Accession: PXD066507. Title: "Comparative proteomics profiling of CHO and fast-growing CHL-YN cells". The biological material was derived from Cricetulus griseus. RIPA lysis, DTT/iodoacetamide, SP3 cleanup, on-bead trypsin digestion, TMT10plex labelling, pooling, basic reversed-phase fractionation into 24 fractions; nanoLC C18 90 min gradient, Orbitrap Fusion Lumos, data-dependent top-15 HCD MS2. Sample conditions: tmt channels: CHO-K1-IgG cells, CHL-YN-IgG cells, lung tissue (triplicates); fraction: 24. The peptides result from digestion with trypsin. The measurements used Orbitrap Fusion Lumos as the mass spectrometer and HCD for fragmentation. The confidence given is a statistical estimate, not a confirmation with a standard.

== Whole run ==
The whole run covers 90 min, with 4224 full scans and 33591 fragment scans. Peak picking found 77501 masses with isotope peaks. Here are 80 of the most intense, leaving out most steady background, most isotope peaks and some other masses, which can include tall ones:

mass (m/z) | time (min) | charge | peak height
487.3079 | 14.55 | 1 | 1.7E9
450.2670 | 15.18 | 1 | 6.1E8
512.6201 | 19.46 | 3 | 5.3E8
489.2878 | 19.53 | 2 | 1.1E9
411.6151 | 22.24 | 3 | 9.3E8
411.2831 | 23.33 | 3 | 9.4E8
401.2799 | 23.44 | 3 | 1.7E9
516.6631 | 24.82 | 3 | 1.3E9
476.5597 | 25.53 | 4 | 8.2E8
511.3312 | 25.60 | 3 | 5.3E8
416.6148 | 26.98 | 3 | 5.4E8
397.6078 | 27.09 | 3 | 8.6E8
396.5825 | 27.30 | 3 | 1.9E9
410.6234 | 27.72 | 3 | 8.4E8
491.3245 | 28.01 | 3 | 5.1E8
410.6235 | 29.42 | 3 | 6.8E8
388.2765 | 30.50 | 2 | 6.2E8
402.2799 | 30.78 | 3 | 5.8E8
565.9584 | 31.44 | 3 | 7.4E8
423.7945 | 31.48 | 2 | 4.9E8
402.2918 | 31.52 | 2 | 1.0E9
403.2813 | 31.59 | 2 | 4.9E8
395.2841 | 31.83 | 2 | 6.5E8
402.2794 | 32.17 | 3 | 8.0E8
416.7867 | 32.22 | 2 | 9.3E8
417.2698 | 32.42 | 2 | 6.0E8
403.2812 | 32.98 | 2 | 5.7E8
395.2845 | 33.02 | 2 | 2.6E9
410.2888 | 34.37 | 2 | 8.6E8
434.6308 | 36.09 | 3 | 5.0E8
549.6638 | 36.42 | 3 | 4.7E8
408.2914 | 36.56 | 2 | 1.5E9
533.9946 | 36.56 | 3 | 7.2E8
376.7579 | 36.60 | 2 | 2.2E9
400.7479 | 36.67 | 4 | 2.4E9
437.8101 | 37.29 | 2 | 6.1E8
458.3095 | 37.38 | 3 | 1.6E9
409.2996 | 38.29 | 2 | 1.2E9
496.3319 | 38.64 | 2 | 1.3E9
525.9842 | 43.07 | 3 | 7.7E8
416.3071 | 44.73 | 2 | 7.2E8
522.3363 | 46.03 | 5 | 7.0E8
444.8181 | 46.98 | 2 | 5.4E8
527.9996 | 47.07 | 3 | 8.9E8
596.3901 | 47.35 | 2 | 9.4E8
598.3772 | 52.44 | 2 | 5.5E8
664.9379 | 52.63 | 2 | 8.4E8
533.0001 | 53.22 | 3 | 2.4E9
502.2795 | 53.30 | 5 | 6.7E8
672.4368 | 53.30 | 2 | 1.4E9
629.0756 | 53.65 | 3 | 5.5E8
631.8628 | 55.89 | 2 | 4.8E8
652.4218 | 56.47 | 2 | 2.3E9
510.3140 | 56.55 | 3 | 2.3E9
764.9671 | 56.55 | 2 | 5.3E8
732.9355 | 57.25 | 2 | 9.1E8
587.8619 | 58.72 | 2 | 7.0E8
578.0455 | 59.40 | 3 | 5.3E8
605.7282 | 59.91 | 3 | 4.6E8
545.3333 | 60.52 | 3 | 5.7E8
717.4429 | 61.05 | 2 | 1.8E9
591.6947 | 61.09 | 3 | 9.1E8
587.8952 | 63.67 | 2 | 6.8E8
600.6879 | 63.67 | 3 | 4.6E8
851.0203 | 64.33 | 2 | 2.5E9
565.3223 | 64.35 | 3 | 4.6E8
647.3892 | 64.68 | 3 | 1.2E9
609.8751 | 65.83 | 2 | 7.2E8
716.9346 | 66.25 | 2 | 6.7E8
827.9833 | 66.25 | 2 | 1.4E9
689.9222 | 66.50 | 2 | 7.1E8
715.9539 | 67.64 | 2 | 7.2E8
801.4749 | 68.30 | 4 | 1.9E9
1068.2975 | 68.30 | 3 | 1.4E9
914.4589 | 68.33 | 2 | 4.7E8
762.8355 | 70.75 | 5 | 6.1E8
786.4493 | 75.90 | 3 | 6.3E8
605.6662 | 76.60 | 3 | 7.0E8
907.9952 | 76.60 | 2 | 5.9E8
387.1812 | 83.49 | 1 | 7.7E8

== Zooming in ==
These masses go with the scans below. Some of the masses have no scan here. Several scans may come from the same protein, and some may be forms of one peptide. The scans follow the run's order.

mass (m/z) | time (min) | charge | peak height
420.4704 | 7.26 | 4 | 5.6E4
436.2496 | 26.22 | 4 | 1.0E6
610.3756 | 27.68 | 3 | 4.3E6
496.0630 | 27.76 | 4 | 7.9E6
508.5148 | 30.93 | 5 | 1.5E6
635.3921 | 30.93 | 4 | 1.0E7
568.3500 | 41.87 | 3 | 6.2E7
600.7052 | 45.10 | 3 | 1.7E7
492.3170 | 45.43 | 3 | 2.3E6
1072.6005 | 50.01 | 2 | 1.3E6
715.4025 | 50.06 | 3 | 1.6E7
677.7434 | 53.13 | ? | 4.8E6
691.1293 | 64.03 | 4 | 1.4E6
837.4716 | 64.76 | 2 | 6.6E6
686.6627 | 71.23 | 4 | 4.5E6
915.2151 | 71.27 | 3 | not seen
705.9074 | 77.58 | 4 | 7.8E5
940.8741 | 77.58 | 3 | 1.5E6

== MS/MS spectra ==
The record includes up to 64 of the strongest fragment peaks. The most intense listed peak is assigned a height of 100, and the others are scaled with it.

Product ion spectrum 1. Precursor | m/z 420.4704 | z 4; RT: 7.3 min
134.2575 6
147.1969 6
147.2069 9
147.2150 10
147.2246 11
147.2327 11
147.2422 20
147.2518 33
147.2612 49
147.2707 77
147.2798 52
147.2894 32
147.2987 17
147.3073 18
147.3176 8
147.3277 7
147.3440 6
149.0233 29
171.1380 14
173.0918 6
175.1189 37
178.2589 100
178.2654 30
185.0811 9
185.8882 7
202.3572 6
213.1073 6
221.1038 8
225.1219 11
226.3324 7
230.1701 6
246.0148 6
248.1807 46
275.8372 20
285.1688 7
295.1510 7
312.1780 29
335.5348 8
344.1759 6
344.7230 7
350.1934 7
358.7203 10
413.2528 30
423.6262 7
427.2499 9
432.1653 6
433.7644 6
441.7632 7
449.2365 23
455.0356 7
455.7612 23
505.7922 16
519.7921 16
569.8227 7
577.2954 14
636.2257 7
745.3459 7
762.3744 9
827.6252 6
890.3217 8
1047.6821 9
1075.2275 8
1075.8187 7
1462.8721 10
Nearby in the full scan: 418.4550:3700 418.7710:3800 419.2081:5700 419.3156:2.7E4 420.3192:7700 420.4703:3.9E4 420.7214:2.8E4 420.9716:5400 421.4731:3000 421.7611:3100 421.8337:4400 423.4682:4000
Assignment: no reliable match

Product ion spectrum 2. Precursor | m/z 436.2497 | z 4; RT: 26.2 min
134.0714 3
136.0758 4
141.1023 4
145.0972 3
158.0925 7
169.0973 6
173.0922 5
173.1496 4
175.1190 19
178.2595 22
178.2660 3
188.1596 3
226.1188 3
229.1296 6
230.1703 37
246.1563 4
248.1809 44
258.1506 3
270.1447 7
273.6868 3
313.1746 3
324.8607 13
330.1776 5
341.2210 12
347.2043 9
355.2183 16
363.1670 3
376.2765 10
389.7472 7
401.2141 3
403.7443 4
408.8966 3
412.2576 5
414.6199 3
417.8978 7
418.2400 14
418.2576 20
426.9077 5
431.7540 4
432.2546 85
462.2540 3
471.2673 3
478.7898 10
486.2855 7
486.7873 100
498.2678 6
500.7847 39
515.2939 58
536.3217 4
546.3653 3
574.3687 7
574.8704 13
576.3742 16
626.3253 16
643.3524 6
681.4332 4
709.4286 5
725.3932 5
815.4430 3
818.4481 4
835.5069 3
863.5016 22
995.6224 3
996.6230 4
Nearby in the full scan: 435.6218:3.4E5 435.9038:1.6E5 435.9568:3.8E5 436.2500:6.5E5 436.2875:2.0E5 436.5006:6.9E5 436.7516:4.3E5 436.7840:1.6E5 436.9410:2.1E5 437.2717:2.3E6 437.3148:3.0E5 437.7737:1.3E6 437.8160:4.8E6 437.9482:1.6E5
Assignment: no confident match

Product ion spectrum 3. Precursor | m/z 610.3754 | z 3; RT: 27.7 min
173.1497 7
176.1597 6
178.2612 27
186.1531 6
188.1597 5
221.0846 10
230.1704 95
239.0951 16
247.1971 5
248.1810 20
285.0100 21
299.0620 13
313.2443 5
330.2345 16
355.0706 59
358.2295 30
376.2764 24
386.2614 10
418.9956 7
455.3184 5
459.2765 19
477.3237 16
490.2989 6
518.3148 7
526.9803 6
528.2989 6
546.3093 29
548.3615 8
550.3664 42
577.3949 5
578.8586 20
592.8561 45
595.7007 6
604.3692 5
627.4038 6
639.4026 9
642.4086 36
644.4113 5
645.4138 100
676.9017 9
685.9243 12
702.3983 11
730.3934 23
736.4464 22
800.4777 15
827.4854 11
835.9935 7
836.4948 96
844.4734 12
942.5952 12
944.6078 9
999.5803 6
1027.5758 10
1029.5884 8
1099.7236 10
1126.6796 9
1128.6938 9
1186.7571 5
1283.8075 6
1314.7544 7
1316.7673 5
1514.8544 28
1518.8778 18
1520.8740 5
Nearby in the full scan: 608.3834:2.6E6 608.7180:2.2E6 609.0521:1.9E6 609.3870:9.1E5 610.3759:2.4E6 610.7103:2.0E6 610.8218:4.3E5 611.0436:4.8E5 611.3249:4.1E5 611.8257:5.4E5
Assignment: (tmt)-QTSPSPK(tmt)PATK(tmt)
Conf.: secure, 99%
Not ruled out: -
Protein: Adenylyl cyclase-associated protein (Cap1, G3HN88)
Fragment annotation: 645.4138 -> y4; 230.1704 -> cleaved tag; 592.8561 -> b7++; 550.3664 -> y6++; 642.4086 -> y8++; 358.2295 -> b1; 546.3093 -> b3; 376.2764 -> y1; 730.3934 -> b5; 736.4464 -> y10++; 459.2765 -> b2; 477.3237 -> y2; 330.2345 -> a1; 685.9243 -> y9++; 702.3983 -> a5; 1099.7236 -> y6; 639.4026 -> int(PSPK(tmt)); 676.9017 -> b9++; 548.3615 -> y3; 518.3148 -> a3; 1283.8075 -> y8; 627.4038 -> y4-H2O; 528.2989 -> b3-H2O; 455.3184 -> int(PK(tmt)); 604.3692 -> precursor-H2O+++; 1186.7571 -> y7

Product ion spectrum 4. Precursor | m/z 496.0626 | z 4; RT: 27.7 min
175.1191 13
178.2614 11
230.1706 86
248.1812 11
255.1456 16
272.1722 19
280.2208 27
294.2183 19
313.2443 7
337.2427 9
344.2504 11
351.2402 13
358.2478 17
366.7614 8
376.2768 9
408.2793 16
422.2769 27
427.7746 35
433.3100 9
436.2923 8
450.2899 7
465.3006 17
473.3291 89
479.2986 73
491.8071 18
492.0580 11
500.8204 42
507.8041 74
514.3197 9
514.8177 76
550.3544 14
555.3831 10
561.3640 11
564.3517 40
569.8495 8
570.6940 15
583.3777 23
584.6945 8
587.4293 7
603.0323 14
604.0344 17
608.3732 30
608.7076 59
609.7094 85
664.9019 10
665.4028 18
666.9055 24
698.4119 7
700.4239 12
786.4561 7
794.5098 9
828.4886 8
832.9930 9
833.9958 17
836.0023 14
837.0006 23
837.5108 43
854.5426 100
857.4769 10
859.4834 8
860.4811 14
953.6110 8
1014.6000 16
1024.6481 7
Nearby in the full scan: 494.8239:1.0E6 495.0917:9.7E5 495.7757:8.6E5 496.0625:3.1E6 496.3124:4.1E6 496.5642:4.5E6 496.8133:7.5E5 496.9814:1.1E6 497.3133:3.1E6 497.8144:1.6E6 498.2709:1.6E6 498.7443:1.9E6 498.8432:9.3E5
Assignment: (tmt)-K(tmt)QQNAVPQK(tmt)PR
Conf.: secure, 99%
Not ruled out: -
Protein: Polymerase delta-interacting protein 3 (Poldip3, A0A8C2LGW2)
Fragment annotation: 854.5426 -> y5; 230.1706 -> cleaved tag; 514.8177 -> b5++; 479.2986 -> b4++; 837.5108 -> y5-NH3; 564.3517 -> b6++; 427.7746 -> y5++; 422.2769 -> b3++; 583.3777 -> int(PQK(tmt)); 294.2183 -> b1++; 272.1722 -> y2; 491.8071 -> precursor-NH3++++; 358.2478 -> b2++; 255.1456 -> y2-NH3; 570.6940 -> b9+++; 175.1191 -> y1; 492.0580 -> precursor-NH3++++ 13C; 569.8495 -> y8++; 953.6110 -> y6; 587.4293 -> b1; 1024.6481 -> y7

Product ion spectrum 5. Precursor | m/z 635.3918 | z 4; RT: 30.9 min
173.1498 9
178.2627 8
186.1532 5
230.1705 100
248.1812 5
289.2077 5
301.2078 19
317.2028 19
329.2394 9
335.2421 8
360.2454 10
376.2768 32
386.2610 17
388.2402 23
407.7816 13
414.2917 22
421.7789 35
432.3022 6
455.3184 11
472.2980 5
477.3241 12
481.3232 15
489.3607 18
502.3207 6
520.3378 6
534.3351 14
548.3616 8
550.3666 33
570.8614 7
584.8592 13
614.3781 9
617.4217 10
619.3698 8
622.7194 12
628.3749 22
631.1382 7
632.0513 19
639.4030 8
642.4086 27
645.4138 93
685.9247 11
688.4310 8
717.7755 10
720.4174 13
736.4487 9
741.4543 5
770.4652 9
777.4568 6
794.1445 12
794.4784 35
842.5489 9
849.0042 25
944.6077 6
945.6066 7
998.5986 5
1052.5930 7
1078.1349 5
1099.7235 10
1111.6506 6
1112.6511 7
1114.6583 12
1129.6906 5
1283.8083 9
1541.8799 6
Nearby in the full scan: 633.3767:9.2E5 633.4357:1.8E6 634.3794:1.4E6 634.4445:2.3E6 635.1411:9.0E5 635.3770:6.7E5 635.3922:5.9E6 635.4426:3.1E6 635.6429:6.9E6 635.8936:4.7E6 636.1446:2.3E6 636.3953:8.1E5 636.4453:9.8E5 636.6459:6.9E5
Relative to scan 3, this peptide measures about 709.43 Da heavier. The peaks in common include that scan's y3, y4, y6, y6++, y8, y8++, y9++ and y10++.
Assignment: (tmt)-SAPK(tmt)PQTSPSPK(tmt)PATK(tmt)
Conf.: secure, 99%
Not ruled out: -
Protein: Adenylyl cyclase-associated protein (Cap1, G3HN88)
Fragment annotation: 230.1705 -> cleaved tag; 645.4138 -> y4; 421.7789 -> b4++; 550.3666 -> y6++; 376.2768 -> y1; 642.4086 -> y8++; 849.0042 -> y12++; 388.2402 -> b2; 628.3749 -> b8++; 632.0513 -> b12+++; 317.2028 -> b1; 534.3351 -> b6++; 720.4174 -> b10++; 584.8592 -> b7++; 477.3241 -> y2; 685.9247 -> y9++; 455.3184 -> int(PK(tmt)); 717.7755 -> y14+++; 360.2454 -> a2; 1099.7235 -> y6; 842.5489 -> b4; 736.4487 -> y10++; 1283.8083 -> y8; 639.4030 -> int(PSPK(tmt)); 548.3616 -> y3; 619.3698 -> b8-H2O++; 631.1382 -> precursor-NH3++++; 289.2077 -> a1; 741.4543 -> y15+++

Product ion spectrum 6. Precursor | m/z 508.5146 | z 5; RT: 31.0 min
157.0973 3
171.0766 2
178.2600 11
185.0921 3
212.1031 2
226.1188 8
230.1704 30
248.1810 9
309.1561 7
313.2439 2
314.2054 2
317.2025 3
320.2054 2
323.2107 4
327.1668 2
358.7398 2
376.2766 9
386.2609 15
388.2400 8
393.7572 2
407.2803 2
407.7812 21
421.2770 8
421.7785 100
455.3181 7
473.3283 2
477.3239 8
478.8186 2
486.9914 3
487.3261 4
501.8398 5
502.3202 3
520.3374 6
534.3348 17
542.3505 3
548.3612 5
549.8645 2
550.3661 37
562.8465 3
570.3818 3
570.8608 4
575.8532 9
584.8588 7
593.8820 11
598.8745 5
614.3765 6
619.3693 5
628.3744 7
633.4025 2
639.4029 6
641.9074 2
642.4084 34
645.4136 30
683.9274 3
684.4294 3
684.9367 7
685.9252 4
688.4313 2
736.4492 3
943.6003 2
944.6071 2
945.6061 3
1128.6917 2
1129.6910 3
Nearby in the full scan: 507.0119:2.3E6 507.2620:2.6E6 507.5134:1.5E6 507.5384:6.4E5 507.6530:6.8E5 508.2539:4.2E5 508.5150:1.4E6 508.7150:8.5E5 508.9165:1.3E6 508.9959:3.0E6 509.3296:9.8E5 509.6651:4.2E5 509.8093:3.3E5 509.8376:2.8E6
The same neutral mass as scan 5, at another charge and at about the same time. Recurring here: that scan's y1, y2, y3, y4, y6++, y8++, y9++ and y10++.
Assignment: (tmt)-SAPK(tmt)PQTSPSPK(tmt)PATK(tmt)
Conf.: secure, 99%
Not ruled out: -
Protein: Adenylyl cyclase-associated protein (Cap1, G3HN88)
Fragment annotation: 421.7785 -> b4++; 550.3661 -> y6++; 642.4084 -> y8++; 230.1704 -> cleaved tag; 645.4136 -> y4; 534.3348 -> b6++; 593.8820 -> y7++; 376.2766 -> y1; 575.8532 -> b7-H2O++; 477.3239 -> y2; 226.1188 -> int(PQ); 388.2400 -> b2; 455.3181 -> int(PK(tmt)); 584.8588 -> b7++; 628.3744 -> b8++; 309.1561 -> int(PQT-H2O); 639.4029 -> int(PSPK(tmt)); 501.8398 -> y5++; 548.3612 -> y3; 619.3693 -> b8-H2O++; 323.2107 -> y4++; 685.9252 -> y9++; 185.0921 -> int(SP); 317.2025 -> b1; 542.3505 -> int(SPK(tmt)); 684.4294 -> int(K(tmt)PQT); 157.0973 -> int(SP-CO); 736.4492 -> y10++; 633.4025 -> y8-H2O++; 314.2054 -> y4-H2O++; 327.1668 -> int(PQT)

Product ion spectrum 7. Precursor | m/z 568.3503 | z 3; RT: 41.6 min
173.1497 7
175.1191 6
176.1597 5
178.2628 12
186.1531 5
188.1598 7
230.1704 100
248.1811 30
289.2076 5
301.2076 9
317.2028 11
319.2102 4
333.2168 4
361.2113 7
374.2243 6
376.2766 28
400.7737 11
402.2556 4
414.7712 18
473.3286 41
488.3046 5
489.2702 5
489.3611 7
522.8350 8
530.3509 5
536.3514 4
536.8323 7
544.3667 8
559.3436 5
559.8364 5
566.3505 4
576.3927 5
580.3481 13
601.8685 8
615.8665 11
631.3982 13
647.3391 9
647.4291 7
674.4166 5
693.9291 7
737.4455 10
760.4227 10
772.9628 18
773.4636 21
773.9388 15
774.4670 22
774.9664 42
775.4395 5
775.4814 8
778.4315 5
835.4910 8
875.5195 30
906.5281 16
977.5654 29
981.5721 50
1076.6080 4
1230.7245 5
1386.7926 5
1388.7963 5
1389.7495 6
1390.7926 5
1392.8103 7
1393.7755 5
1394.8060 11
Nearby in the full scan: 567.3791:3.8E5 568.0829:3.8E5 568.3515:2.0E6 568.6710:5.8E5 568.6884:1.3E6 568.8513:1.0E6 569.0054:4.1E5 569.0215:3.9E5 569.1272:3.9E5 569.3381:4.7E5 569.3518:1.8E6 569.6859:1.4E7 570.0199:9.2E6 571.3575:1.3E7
Assignment: (tmt)-SGPK(tmt)PFSAPK(tmt)
Conf.: probable, 90%
Not ruled out: -
Protein: Adenylyl cyclase-associated protein (Cap1, G3HN88)
Fragment annotation: 230.1704 -> cleaved tag; 473.3286 -> y2; 875.5195 -> y6; 376.2766 -> y1; 414.7712 -> b4++; 580.3481 -> b7++; 631.3982 -> y4; 615.8665 -> b8++; 317.2028 -> b1; 544.3667 -> y3; 536.8323 -> b6++; 693.9291 -> y9++; 374.2243 -> b2; 1230.7245 -> b8; 289.2076 -> a1

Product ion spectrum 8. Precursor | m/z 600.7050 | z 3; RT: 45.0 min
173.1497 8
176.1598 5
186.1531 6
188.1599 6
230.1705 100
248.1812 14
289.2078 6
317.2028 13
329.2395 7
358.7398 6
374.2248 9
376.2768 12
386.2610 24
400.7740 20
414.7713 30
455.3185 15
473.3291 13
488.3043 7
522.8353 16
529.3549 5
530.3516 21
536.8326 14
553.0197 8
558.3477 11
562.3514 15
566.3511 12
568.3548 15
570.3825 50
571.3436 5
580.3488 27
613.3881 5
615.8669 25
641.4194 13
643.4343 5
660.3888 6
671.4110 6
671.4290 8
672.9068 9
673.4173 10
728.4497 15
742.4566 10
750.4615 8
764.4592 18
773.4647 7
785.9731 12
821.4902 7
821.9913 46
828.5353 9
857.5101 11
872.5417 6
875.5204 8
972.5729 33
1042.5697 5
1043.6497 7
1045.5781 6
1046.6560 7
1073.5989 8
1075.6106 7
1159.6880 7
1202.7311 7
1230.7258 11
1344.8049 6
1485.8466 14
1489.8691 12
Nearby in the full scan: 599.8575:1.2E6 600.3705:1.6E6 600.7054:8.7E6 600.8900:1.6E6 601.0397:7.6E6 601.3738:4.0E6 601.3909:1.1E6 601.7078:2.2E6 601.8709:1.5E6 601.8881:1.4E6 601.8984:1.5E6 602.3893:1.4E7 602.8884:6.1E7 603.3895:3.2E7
Against scan 7, this peptide measures about 97.06 Da heavier. Shared peaks include scan 7's b1, b2, b4++, b6++, b7++, b8 and b8++. Moved by the same mass: scan 7's y1 to 473.3291 (y2 here), y2 to 570.3825 (y3 here), y3 to 641.4194 (y4 here), y4 to 728.4497 (y5 here), y6 to 972.5729 (y7 here).
Assignment: (tmt)-SGPK(tmt)PFSAPK(tmt)P
Conf.: secure, 99%
Not ruled out: -
Protein: Adenylyl cyclase-associated protein (Cap1, G3HN88)
Fragment annotation: 230.1705 -> cleaved tag; 570.3825 -> y3; 972.5729 -> y7; 414.7713 -> b4++; 580.3488 -> b7++; 615.8669 -> b8++; 455.3185 -> y2-H2O; 728.4497 -> y5; 536.8326 -> b6++; 641.4194 -> y4; 473.3291 -> y2; 317.2028 -> b1; 857.5101 -> y6-H2O; 1230.7258 -> b8; 742.4566 -> y10++; 828.5353 -> b4; 374.2248 -> b2; 875.5204 -> y6; 1202.7311 -> a8; 1159.6880 -> b7; 289.2078 -> a1; 571.3436 -> b7-H2O++; 613.3881 -> int(SAPK(tmt))

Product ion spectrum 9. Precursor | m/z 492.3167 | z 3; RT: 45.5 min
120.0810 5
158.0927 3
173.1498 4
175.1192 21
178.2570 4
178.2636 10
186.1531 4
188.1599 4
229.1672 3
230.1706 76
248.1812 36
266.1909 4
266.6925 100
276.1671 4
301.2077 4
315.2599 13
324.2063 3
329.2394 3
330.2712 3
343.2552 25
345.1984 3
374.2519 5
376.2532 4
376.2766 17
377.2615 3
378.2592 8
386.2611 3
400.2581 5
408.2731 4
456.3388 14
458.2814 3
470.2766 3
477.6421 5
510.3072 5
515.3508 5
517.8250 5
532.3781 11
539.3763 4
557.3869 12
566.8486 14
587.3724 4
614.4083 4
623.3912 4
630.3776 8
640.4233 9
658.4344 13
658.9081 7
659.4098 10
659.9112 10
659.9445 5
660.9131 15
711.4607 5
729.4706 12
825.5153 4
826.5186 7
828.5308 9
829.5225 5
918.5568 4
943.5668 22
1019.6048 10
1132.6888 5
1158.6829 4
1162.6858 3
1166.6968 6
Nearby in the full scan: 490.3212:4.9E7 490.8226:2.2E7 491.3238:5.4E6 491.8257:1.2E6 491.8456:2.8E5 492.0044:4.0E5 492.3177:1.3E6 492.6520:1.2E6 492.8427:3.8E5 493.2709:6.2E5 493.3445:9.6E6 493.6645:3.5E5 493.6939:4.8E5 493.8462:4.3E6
Assignment: (tmt)-IITTAVDK(tmt)R
Conf.: secure, 99%
Not ruled out: -
Protein: Uridine-cytidine kinase (Uckl1, A0A9J7JSL3)
Fragment annotation: 266.6925 -> y2++; 230.1706 -> cleaved tag; 343.2552 -> b1; 943.5668 -> b7; 175.1192 -> y1; 456.3388 -> b2; 566.8486 -> y8++; 658.4344 -> b4; 315.2599 -> a1; 729.4706 -> b5; 557.3869 -> b3; 532.3781 -> y2; 1019.6048 -> y7; 640.4233 -> b4-H2O; 630.3776 -> y3-NH3; 515.3508 -> y2-NH3; 510.3072 -> y7++; 400.2581 -> y5-H2O++; 711.4607 -> b5-H2O; 1132.6888 -> y8; 539.3763 -> b3-H2O; 918.5568 -> y6; 158.0927 -> y1-NH3; 324.2063 -> y3++

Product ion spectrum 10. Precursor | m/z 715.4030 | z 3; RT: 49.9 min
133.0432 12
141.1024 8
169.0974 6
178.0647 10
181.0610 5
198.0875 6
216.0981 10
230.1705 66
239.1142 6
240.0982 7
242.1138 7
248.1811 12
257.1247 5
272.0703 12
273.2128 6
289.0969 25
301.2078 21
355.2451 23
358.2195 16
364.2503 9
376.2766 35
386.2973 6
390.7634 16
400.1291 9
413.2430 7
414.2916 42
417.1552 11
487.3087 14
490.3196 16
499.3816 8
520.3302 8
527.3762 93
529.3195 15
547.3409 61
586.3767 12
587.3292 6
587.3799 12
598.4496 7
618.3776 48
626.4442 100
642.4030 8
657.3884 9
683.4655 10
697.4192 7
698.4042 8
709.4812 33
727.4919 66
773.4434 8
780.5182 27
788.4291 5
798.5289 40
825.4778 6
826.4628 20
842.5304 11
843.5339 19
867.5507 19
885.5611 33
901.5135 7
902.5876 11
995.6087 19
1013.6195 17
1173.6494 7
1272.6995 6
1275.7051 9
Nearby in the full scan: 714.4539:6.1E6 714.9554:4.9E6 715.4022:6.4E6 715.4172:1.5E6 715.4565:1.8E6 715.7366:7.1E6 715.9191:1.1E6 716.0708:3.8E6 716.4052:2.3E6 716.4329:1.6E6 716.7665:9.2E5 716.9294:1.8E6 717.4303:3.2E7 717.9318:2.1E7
Assignment: (tmt)-ALLVTASQC(cam)QQPAGNK(tmt)
Conf.: secure, 99%
Not ruled out: -
Protein: Adenylyl cyclase-associated protein (Cap1, G3HN88)
Fragment annotation: 626.4442 -> b4; 527.3762 -> b3; 230.1705 -> cleaved tag; 727.4919 -> b5; 547.3409 -> y3; 618.3776 -> y4; 414.2916 -> b2; 798.5289 -> b6; 376.2766 -> y1; 709.4812 -> b5-H2O; 885.5611 -> b7; 780.5182 -> b6-H2O; 289.0969 -> int(QC(cam)); 301.2078 -> b1; 826.4628 -> y6-NH3; 867.5507 -> b7-H2O; 995.6087 -> b8-H2O; 1013.6195 -> b8; 490.3196 -> y2; 358.2195 -> y5++; 133.0432 -> imm(C(cam)); 417.1552 -> int(QC(cam)Q); 216.0981 -> int(SQ); 698.4042 -> y5-NH3; 141.1024 -> int(PA-CO); 499.3816 -> a3; 598.4496 -> a4; 1173.6494 -> b9; 198.0875 -> int(SQ-H2O); 386.2973 -> a2; 169.0974 -> int(PA); 273.2128 -> a1; 257.1247 -> int(QQ)
Another precursor seems to contribute: (tmt)-ALDLMHSGK(tmt) (2+, m/z 715.42): 520.3302 -> y3; 529.3195 -> b3; 642.4030 -> b4; 657.3884 -> y4; 773.4434 -> b5; 788.4291 -> y5; 901.5135 -> y6

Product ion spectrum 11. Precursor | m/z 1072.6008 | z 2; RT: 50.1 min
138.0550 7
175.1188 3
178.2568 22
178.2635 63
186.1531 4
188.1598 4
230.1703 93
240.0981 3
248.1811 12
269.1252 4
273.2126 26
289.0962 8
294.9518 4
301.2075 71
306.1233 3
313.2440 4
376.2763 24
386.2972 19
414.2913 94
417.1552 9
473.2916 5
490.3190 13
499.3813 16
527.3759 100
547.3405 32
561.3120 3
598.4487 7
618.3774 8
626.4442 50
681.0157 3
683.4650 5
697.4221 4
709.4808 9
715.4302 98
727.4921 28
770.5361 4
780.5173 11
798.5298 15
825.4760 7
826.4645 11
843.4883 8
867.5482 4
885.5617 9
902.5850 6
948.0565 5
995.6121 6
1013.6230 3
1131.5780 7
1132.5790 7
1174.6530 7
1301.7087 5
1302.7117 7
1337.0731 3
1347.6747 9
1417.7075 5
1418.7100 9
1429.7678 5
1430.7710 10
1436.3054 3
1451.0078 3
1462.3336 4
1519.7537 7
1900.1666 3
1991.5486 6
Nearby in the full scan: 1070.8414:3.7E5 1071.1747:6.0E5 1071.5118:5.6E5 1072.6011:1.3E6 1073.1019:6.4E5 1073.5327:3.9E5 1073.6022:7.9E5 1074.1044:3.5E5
Same neutral mass as scan 10, in a different charge state and at about the same time. Shared peaks include scan 10's b5, b6, b7, b8, y1, y2, y3 and y4.
Assignment: (tmt)-ALLVTASQC(cam)QQPAGNK(tmt)
Conf.: secure, 99%
Not ruled out: -
Protein: Adenylyl cyclase-associated protein (Cap1, G3HN88)
Fragment annotation: 527.3759 -> b3; 715.4302 -> y5; 414.2913 -> b2; 230.1703 -> cleaved tag; 301.2075 -> b1; 626.4442 -> b4; 547.3405 -> y3; 727.4921 -> b5; 273.2126 -> a1; 376.2763 -> y1; 386.2972 -> a2; 499.3813 -> a3; 798.5298 -> b6; 490.3190 -> y2; 826.4645 -> y6-NH3; 780.5173 -> b6-H2O; 417.1552 -> int(QC(cam)Q); 885.5617 -> b7; 1418.7100 -> y11 13C; 709.4808 -> b5-H2O; 618.3774 -> y4; 289.0962 -> int(QC(cam)); 843.4883 -> y6; 1132.5790 -> y8 13C; 1302.7117 -> b10 13C; 1131.5780 -> y8; 598.4487 -> a4; 995.6121 -> b8-H2O; 1417.7075 -> y11; 1301.7087 -> b10; 1429.7678 -> b11; 473.2916 -> y2-NH3; 867.5482 -> b7-H2O; 770.5361 -> a6; 1013.6230 -> b8

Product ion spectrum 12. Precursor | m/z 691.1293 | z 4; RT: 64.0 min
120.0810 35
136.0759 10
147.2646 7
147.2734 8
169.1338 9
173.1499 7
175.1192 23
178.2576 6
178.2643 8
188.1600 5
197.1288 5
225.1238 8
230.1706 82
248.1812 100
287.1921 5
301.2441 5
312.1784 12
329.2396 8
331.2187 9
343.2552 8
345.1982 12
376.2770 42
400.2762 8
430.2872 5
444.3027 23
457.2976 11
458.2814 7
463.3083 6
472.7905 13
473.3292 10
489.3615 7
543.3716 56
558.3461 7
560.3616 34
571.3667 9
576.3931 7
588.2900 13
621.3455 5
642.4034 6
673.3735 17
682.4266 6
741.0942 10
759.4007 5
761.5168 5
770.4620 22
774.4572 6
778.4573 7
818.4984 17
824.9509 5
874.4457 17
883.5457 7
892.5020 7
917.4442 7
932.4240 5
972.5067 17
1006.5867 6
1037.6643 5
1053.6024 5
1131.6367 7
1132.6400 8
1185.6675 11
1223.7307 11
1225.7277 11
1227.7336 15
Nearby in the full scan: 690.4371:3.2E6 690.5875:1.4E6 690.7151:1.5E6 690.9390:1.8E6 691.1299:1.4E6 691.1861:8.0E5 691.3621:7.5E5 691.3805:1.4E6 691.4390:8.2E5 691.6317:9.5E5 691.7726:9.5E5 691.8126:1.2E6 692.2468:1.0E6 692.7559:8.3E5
Assignment: (tmt)-TLVFQPVTELK(tmt)DQTDFEHR
Conf.: secure, 99%
Not ruled out: -
Protein: ATP-dependent 6-phosphofructokinase (Pfkm, A0A061IK94)
Fragment annotation: 230.1706 -> cleaved tag; 543.3716 -> b3; 120.0810 -> imm(F); 175.1192 -> y1; 444.3027 -> b2; 972.5067 -> y14++; 874.4457 -> y12++; 818.4984 -> b5; 588.2900 -> y4; 312.1784 -> y2; 331.2187 -> b1; 759.4007 -> y10++; 932.4240 -> y7

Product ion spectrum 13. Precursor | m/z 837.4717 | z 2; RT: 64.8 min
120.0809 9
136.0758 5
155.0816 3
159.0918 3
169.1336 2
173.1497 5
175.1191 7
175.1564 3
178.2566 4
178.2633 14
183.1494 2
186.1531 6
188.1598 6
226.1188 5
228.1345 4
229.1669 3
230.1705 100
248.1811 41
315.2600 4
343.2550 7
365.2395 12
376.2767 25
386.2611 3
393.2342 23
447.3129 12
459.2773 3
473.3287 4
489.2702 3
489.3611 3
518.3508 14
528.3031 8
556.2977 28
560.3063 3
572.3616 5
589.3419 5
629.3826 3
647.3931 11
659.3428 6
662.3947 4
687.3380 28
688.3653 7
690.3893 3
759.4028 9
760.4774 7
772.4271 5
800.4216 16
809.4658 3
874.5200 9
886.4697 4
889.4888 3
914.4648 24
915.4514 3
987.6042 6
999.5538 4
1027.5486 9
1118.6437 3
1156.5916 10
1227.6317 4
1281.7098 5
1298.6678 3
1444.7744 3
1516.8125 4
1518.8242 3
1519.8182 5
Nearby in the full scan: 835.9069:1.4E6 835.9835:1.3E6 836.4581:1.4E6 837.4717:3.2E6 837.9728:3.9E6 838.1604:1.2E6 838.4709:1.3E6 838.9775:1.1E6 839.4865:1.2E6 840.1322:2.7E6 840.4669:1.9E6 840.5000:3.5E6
Assignment: (tmt)-YYMLNIEAAK(tmt)
Conf.: secure, 99%
Not ruled out: -
Protein: Sorting nexin (Snx5, A0A8C2QHA9)
Fragment annotation: 230.1705 -> cleaved tag; 556.2977 -> b2; 687.3380 -> b3; 376.2767 -> y1; 914.4648 -> b5; 393.2342 -> b1; 800.4216 -> b4; 518.3508 -> y3; 365.2395 -> a1; 447.3129 -> y2; 647.3931 -> y4; 1156.5916 -> b7; 1027.5486 -> b6; 874.5200 -> y6; 528.3031 -> a2; 760.4774 -> y5; 659.3428 -> a3; 987.6042 -> y7; 136.0758 -> imm(Y); 772.4271 -> a4; 1281.7098 -> y9; 886.4697 -> a5; 1227.6317 -> b8; 228.1345 -> int(LN); 999.5538 -> a6; 629.3826 -> y4-H2O; 1118.6437 -> y8; 1298.6678 -> b9

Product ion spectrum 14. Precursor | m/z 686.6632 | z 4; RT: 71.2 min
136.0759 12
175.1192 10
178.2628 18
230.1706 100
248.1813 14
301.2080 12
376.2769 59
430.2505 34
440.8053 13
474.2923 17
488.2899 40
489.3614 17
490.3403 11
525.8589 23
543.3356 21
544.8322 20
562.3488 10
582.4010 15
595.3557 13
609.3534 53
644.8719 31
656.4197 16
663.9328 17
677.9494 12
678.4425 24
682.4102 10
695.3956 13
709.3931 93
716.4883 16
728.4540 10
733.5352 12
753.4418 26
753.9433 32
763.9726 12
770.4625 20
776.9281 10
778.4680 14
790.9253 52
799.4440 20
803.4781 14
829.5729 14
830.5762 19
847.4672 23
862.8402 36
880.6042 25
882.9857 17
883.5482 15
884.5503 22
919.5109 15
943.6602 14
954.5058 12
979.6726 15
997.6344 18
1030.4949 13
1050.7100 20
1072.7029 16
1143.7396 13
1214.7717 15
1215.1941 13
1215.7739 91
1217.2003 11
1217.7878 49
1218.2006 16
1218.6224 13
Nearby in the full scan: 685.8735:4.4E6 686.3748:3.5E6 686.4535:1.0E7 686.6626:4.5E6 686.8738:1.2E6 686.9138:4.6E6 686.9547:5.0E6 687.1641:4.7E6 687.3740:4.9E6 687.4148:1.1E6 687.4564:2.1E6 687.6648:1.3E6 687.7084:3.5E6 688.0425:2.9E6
Assignment: (tmt)-MK(tmt)QELEAEYLAVFK(tmt)K(tmt)
Conf.: secure, 99%
Not ruled out: -
Protein: Sorting nexin (Snx5, A0A8C2QHA9)
Fragment annotation: 230.1706 -> cleaved tag; 709.3931 -> b8++; 376.2769 -> y1; 609.3534 -> b6++; 790.9253 -> b9++; 488.2899 -> b4++; 644.8719 -> b7++; 880.6042 -> y3; 525.8589 -> y5++; 847.4672 -> b10++; 544.8322 -> b5++; 1050.7100 -> y5; 882.9857 -> b11++; 663.9328 -> y7++; 582.4010 -> y6++; 979.6726 -> y4; 440.8053 -> y3++; 763.9726 -> y9++; 733.5352 -> y2; 136.0759 -> imm(Y); 490.3403 -> y4++; 682.4102 -> precursor-NH3++++; 728.4540 -> y8++

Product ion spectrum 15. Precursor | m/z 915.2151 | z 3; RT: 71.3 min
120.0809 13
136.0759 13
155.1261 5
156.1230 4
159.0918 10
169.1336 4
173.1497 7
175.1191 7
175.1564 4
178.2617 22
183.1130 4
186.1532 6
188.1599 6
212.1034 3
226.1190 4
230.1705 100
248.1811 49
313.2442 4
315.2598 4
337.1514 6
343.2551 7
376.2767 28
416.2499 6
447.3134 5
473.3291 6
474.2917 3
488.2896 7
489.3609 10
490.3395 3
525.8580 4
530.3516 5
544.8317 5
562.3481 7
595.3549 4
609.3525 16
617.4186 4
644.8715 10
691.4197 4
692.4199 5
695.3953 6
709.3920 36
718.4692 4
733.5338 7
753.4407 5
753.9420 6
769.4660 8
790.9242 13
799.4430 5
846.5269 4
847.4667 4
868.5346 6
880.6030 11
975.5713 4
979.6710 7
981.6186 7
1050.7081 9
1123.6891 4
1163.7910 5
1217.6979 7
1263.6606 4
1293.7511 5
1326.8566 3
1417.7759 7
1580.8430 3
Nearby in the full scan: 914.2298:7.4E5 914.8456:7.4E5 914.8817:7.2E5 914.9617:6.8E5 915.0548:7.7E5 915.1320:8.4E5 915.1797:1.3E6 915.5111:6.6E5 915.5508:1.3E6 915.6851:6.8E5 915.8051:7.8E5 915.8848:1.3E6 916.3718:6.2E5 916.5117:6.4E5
The same neutral mass as scan 14, in a different charge state and at about the same time. Shared peaks include that scan's b10++, y1, y2, y3, y4, y4++, y5 and y5++.
Assignment: (tmt)-MK(tmt)QELEAEYLAVFK(tmt)K(tmt)
Conf.: secure, 99%
Not ruled out: -
Protein: Sorting nexin (Snx5, A0A8C2QHA9)
Fragment annotation: 230.1705 -> cleaved tag; 709.3920 -> b8++; 376.2767 -> y1; 609.3525 -> b6++; 120.0809 -> imm(F); 790.9242 -> b9++; 136.0759 -> imm(Y); 880.6030 -> y3; 644.8715 -> b7++; 1050.7081 -> y5; 1217.6979 -> b6; 1417.7759 -> b8; 733.5338 -> y2; 979.6710 -> y4; 488.2896 -> b4++; 1163.7910 -> y6; 544.8317 -> b5++; 846.5269 -> b3; 975.5713 -> b4; 847.4667 -> b10++; 525.8580 -> y5++; 718.4692 -> b2; 1580.8430 -> b9; 1326.8566 -> y7; 490.3395 -> y4++

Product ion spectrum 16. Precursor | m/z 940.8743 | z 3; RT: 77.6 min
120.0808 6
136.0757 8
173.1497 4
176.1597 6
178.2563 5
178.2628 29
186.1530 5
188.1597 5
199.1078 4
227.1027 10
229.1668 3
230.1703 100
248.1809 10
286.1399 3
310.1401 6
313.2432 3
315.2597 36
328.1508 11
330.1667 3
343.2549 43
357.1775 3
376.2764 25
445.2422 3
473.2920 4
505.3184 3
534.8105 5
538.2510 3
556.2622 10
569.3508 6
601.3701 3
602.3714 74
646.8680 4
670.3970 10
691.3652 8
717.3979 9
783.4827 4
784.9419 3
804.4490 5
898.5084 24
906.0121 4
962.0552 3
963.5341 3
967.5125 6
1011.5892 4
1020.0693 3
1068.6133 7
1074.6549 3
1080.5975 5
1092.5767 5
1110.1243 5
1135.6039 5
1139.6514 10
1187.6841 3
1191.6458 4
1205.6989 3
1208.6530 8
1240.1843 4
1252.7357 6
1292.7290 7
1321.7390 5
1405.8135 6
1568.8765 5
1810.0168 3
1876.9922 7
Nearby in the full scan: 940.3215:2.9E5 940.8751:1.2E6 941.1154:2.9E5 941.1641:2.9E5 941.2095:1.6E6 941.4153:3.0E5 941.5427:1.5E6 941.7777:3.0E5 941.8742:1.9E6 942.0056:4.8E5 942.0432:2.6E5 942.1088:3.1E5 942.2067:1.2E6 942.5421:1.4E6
Assignment: (tmt)-LPETIDLGALYLSMK(tmt)DPEK(tmt)
Conf.: secure, 99%
Not ruled out: -
Protein: Pleckstrin (H671_1g1787, A0A061IPA4)
Fragment annotation: 230.1703 -> cleaved tag; 602.3714 -> y3; 343.2549 -> b1; 315.2597 -> a1; 376.2764 -> y1; 898.5084 -> b6; 328.1508 -> int(PET); 556.2622 -> int(PETID); 1139.6514 -> b9; 227.1027 -> int(PE); 670.3970 -> b4; 717.3979 -> y4; 136.0757 -> imm(Y); 691.3652 -> int(SMK(tmt)D); 1292.7290 -> y7; 1068.6133 -> b8; 1252.7357 -> b10; 569.3508 -> b3; 310.1401 -> int(PET-H2O); 1405.8135 -> y8; 1110.1243 -> b16++; 1568.8765 -> y9; 1011.5892 -> b7; 783.4827 -> b5; 646.8680 -> y7++; 473.2920 -> int(K(tmt)D); 199.1078 -> int(PE-CO); 505.3184 -> y2; 357.1775 -> int(DLGA); 784.9419 -> y9++; 1074.6549 -> y5; 962.0552 -> y13++; 1205.6989 -> y6; 286.1399 -> int(DLG); 1810.0168 -> y12; 330.1667 -> int(TID); 1187.6841 -> y6-H2O

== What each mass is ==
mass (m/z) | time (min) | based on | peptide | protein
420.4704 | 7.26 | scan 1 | not assigned | -
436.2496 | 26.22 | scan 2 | not assigned | -
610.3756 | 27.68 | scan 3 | (tmt)-QTSPSPK(tmt)PATK(tmt) | Cap1
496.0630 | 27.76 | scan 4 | (tmt)-K(tmt)QQNAVPQK(tmt)PR | Poldip3
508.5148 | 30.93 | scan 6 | (tmt)-SAPK(tmt)PQTSPSPK(tmt)PATK(tmt) | Cap1
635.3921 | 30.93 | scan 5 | (tmt)-SAPK(tmt)PQTSPSPK(tmt)PATK(tmt) | Cap1
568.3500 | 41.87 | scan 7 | (tmt)-SGPK(tmt)PFSAPK(tmt) | Cap1
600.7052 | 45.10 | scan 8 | (tmt)-SGPK(tmt)PFSAPK(tmt)P | Cap1
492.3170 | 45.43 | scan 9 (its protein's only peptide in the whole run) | (tmt)-IITTAVDK(tmt)R | Uckl1 (rests on one peptide)
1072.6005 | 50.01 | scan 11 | (tmt)-ALLVTASQC(cam)QQPAGNK(tmt) | Cap1
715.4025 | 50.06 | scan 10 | (tmt)-ALLVTASQC(cam)QQPAGNK(tmt) | Cap1
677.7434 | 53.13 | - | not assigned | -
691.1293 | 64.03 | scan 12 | (tmt)-TLVFQPVTELK(tmt)DQTDFEHR | Pfkm
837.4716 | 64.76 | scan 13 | (tmt)-YYMLNIEAAK(tmt) | Snx5
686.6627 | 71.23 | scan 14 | (tmt)-MK(tmt)QELEAEYLAVFK(tmt)K(tmt) | Snx5
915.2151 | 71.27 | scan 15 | (tmt)-MK(tmt)QELEAEYLAVFK(tmt)K(tmt) | Snx5
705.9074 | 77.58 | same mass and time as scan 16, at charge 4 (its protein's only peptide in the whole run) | (tmt)-LPETIDLGALYLSMK(tmt)DPEK(tmt) | Pleckstrin (A0A061IPA4) (rests on one peptide)
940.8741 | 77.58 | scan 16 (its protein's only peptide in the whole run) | (tmt)-LPETIDLGALYLSMK(tmt)DPEK(tmt) | Pleckstrin (A0A061IPA4) (rests on one peptide)

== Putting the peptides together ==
- Scans 3, 5, 6, 7, 8, 10 and 11: 5 peptides of Adenylyl cyclase-associated protein (Cap1, G3HN88). These scans cover residues 84-99 and 294-315 of its 474 residues.
- Scans 13, 14 and 15: 2 peptides of Sorting nexin (Snx5, A0A8C2QHA9). These scans cover residues 124-138 and 297-306 of its 404 residues.